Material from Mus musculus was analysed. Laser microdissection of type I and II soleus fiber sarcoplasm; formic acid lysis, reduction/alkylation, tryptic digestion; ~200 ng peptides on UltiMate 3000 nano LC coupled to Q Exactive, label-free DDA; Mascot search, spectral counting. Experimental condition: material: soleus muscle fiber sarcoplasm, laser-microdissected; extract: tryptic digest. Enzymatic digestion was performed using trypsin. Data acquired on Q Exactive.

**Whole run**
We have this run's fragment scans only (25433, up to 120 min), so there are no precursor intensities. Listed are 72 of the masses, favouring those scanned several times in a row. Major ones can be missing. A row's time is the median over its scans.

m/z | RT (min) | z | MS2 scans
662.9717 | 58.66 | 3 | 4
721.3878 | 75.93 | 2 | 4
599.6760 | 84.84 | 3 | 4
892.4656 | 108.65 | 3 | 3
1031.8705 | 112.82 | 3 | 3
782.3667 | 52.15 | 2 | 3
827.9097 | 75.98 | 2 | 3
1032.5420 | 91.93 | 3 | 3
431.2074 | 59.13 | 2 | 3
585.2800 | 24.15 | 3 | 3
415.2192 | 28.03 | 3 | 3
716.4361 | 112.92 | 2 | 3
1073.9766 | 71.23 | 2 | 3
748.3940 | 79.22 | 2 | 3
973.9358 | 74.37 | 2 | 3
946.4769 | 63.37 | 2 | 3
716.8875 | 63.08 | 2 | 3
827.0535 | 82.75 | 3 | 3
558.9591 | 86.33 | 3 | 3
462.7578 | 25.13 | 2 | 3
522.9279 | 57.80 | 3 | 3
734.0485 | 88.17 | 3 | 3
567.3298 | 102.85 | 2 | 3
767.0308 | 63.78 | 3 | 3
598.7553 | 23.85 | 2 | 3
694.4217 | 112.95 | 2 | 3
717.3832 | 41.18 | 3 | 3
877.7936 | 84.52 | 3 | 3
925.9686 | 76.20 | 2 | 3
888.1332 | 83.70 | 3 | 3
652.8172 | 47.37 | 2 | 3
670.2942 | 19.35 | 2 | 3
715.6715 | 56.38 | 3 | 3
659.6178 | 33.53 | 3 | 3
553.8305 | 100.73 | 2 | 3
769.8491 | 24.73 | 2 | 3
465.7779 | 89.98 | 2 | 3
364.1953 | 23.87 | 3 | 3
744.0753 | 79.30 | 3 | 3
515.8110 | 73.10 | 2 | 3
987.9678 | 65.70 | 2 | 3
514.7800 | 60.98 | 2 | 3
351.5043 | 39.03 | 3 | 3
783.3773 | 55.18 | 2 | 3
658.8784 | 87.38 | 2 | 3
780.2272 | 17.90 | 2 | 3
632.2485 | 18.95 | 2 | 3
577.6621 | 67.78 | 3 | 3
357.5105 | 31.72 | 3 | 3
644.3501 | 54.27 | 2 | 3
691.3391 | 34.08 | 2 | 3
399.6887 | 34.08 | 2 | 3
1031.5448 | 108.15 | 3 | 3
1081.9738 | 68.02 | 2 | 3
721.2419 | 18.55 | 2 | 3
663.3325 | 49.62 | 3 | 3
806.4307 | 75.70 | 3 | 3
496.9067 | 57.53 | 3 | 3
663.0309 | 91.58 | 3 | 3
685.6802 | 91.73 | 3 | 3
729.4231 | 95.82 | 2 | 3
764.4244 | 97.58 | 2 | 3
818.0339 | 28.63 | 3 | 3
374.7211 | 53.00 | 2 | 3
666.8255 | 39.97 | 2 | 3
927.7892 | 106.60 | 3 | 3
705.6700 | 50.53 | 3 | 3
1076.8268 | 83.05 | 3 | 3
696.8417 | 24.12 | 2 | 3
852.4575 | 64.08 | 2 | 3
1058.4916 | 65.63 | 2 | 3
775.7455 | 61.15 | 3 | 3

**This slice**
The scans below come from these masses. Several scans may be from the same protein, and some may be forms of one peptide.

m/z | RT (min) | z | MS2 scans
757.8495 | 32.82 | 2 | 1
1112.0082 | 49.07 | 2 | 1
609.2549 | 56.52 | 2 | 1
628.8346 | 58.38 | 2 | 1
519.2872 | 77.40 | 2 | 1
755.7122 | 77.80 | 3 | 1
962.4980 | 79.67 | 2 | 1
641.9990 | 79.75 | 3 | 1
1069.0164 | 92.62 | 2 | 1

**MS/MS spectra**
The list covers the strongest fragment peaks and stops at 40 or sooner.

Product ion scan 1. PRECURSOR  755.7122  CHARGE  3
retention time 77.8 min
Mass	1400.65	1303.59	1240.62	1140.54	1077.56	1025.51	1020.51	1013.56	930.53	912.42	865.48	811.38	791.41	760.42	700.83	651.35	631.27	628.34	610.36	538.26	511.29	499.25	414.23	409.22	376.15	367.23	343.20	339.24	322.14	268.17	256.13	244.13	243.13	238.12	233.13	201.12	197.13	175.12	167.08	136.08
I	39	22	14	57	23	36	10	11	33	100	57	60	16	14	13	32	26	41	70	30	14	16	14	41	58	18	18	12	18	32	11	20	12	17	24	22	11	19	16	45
Identified fragments:
mz,ion
175.12,y1 +R
409.22,y3 +SF
538.26,y4 +E
651.35,y5 +L
811.38,y6 +C[Carbamidomethyl]
912.42,y7 +T
1025.51,y8 +I
1140.54,y9 +D
1303.59,y10 +Y
1400.65,y11 +P
700.83,y11++
244.13,b2 +KD
511.29,b5 +PVA
610.36,b6 +V
865.48,b9 +PSA
1240.62,b12 +PYD
197.13,internal PV
238.12,internal PSA-H2O
243.13,internal LE
256.13,internal PSA
268.17,internal PVA
367.23,internal PVAV
376.15,internal PYD
631.27,internal PSAPYD
136.08,imm. Y
Peptide: KDPVAVPSAPYDITC[Carbamidomethyl]LESFR
Probability: 99%
From: Myomesin-1 (Myom1, Q62234)
Likely interfering peptide: SAYLM[Oxidation]GLNSADLLK/2 at m/z 756.39, with b3 322.14, y7 760.42, y9 930.53, y10 1077.56

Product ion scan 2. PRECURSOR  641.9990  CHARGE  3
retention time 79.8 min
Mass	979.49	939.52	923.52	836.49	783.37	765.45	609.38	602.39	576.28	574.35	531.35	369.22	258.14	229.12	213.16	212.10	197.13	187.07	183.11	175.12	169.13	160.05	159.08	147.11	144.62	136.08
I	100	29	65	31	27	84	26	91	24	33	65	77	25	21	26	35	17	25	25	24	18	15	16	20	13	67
Identified fragments:
mz,ion
147.11,y1 +K
531.35,y5
602.39,y6 +A
765.45,y7 +Y
836.49,y8 +A
923.52,y9 +S
159.08,b2 +AS
212.10,b3-H2O
187.07,internal GE
258.14,internal ASV
136.08,imm. Y
Peptide: ASAMNVQGELSAYASVVVK
Probability: 90%
From: Myomesin-1 (Myom1, Q62234)

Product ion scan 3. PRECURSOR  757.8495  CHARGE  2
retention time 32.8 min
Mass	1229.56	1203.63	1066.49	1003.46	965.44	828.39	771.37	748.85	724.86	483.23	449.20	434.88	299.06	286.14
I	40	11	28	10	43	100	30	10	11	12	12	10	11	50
Identified fragments:
mz,ion
771.37,y7
828.39,y8 +G
965.44,y9 +H
483.23,y9++
1066.49,y10 +T
1229.56,y11 +Y
286.14,b3 +[Formyl]-SAV
449.20,b4 +Y
748.85,parent-H2O++
Peptide: [Formyl]-SAVYTHGSTAYSSR
Probability: 35%
Other contenders: other (65%)
From: Myomesin-1 (Myom1, Q62234), if the peptide is right

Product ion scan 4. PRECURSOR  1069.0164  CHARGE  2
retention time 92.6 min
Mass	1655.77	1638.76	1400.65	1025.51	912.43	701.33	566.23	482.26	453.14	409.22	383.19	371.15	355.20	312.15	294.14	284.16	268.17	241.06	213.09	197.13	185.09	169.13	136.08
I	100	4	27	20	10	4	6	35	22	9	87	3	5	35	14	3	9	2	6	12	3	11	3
Against scan 1, the neutral mass is about 128.10 Da lighter. Shared peaks include scan 1's y3, y7, y8 and y11. Shifted by that mass: scan 1's b5 to 383.19 (b4 here), b6 to 482.26 (b5 here).
Identified fragments:
mz,ion
409.22,y3 +SFR
912.43,y7
1025.51,y8 +I
1400.65,y11 +PYD
1655.77,y14 +PSA
213.09,b2 +DP
312.15,b3 +V
383.19,b4 +A
482.26,b5 +V
294.14,b3-H2O
185.09,a2
284.16,a3
355.20,a4
169.13,internal PV-CO
197.13,internal PV
268.17,internal PVA
136.08,imm. Y
Peptide: DPVAVPSAPYDITC[Carbamidomethyl]LESFR
Probability: 90%
From: Myomesin-1 (Myom1, Q62234)

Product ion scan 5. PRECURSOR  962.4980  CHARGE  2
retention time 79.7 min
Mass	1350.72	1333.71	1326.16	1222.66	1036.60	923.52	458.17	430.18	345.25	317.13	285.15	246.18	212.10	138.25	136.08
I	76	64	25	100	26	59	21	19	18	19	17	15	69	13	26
Identified fragments:
mz,ion
246.18,y2 +VK
345.25,y3 +V
923.52,y9
1036.60,y10 +L
1222.66,y12 +GE
1350.72,y13 +Q
1333.71,y13-NH3
212.10,b3-H2O
458.17,b5-NH3
285.15,internal VQG
317.13,internal AMN
136.08,imm. Y
Peptide: ASAMNVQGELSAYASVVVK
Probability: 90%
From: Myomesin-1 (Myom1, Q62234)

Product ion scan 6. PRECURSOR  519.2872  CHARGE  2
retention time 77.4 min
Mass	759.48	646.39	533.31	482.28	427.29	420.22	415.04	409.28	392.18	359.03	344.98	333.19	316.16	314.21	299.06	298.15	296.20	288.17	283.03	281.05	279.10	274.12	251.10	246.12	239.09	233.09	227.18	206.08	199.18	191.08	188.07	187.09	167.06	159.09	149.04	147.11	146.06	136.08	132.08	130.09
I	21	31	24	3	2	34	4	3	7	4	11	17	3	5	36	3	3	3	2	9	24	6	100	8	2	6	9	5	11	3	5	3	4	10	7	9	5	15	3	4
Identified fragments:
mz,ion
147.11,y1 +K
333.19,y2 +W
420.22,y3 +S
533.31,y4 +I
646.39,y5 +I
759.48,y6 +I
279.10,b2 +DY
392.18,b3 +I
130.09,y1-NH3
316.16,y2-NH3
251.10,a2
199.18,internal II-CO
227.18,internal II
246.12,internal SW-CO
274.12,internal SW
296.20,internal IIS-H2O
314.21,internal IIS
427.29,internal IIIS
136.08,imm. Y
159.09,imm. W
Peptide: DYIIISWK
Probability: 99%
From: Myomesin-1 (Myom1, Q62234)

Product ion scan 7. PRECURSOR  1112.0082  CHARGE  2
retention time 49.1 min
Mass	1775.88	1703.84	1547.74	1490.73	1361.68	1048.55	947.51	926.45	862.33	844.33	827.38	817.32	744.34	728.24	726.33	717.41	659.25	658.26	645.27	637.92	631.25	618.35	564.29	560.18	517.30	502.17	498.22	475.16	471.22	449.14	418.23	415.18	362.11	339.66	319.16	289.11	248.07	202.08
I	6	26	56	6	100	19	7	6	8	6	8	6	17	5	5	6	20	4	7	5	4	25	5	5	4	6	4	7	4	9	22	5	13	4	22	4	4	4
Identified fragments:
mz,ion
319.16,y3 +GDK
418.23,y4 +V
517.30,y5 +V
618.35,y6 +T
717.41,y7 +V
947.51,y9 +TE
1048.55,y10 +T
1361.68,y13 +PSE
1490.73,y14 +E
1547.74,y15 +G
1703.84,y17 +GV
248.07,b2 +C[Carbamidomethyl]S
362.11,b3 +N
449.14,b4 +S
862.33,b9
502.17,b5-H2O
560.18,b6-NH3
658.26,b7-H2O
659.25,b7-NH3
844.33,b9-H2O
202.08,internal SN
289.11,internal SNS
415.18,internal PSET
645.27,internal PSETTE
Peptide: C[Carbamidomethyl]SNSAGVGEPSETTEVTVVGDK
Probability: 99%
From: Myomesin-1 (Myom1, Q62234)

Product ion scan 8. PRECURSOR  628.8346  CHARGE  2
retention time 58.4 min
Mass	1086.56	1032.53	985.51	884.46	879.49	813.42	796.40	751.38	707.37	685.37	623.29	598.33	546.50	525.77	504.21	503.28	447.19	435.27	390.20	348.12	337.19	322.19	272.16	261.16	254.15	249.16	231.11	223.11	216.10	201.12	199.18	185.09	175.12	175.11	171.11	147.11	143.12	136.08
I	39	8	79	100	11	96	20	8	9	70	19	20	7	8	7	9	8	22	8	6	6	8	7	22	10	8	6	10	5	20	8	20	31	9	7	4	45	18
Identified fragments:
mz,ion
175.12,y1 +R
322.19,y2 +F
435.27,y3 +I
598.33,y4 +Y
685.37,y5 +S
813.42,y6 +Q
884.46,y7 +A
985.51,y8 +T
1086.56,y9 +T
171.11,b2 +GL
272.16,b3 +T
796.40,y6-NH3
254.15,b3-H2O
143.12,a2
216.10,internal QS
136.08,imm. Y
Peptide: GLTTAQSYIFR
Probability: 99%
From: Myomesin-1 (Myom1, Q62234)

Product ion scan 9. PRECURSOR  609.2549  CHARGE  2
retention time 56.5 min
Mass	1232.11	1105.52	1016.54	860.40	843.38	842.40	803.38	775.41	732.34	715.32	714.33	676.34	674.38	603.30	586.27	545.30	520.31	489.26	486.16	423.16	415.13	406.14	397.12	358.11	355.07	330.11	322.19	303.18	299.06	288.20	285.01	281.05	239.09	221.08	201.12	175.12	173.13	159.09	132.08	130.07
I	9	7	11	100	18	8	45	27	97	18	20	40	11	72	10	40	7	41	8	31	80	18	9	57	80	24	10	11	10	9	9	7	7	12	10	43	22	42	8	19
Identified fragments:
mz,ion
175.12,y1 +R
303.18,y2 +Q
489.26,y3 +W
603.30,y4 +N
732.34,y5 +E
803.38,y6 +A
860.40,y7 +G
358.11,b3 +C[Pyro-carbamidomethyl]DV
415.13,b4 +G
486.16,b5 +A
586.27,y4-NH3
714.33,y5-H2O
715.32,y5-NH3
842.40,y7-H2O
843.38,y7-NH3
397.12,b4-H2O
330.11,a3
159.09,imm. W
Peptide: C[Pyro-carbamidomethyl]DVGAENWQR
Probability: 70%
Other contenders: other (30%)
From: Myomesin-1 (Myom1, Q62234), if the peptide is right

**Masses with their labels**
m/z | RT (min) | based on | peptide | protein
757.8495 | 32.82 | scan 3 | [Formyl]-SAVYTHGSTAYSSR (only a guess) | Myom1, if the peptide is right
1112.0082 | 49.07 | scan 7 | C[Carbamidomethyl]SNSAGVGEPSETTEVTVVGDK | Myom1
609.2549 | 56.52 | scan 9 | C[Pyro-carbamidomethyl]DVGAENWQR (uncertain) | Myom1, if the peptide is right
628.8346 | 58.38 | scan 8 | GLTTAQSYIFR | Myom1
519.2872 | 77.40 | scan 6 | DYIIISWK | Myom1
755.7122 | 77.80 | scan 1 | KDPVAVPSAPYDITC[Carbamidomethyl]LESFR | Myom1
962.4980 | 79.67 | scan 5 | ASAMNVQGELSAYASVVVK | Myom1
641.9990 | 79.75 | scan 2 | ASAMNVQGELSAYASVVVK | Myom1
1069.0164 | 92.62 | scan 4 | DPVAVPSAPYDITC[Carbamidomethyl]LESFR | Myom1

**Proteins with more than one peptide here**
- Scans 1, 2, 4, 5, 6, 7 and 8: 6 peptides of Myomesin-1 (Myom1, Q62234). These scans cover residues 333-351, 504-511, 694-715, 780-790 and 910-929 of its 1667 residues. Scans 3 and 9 may belong here too.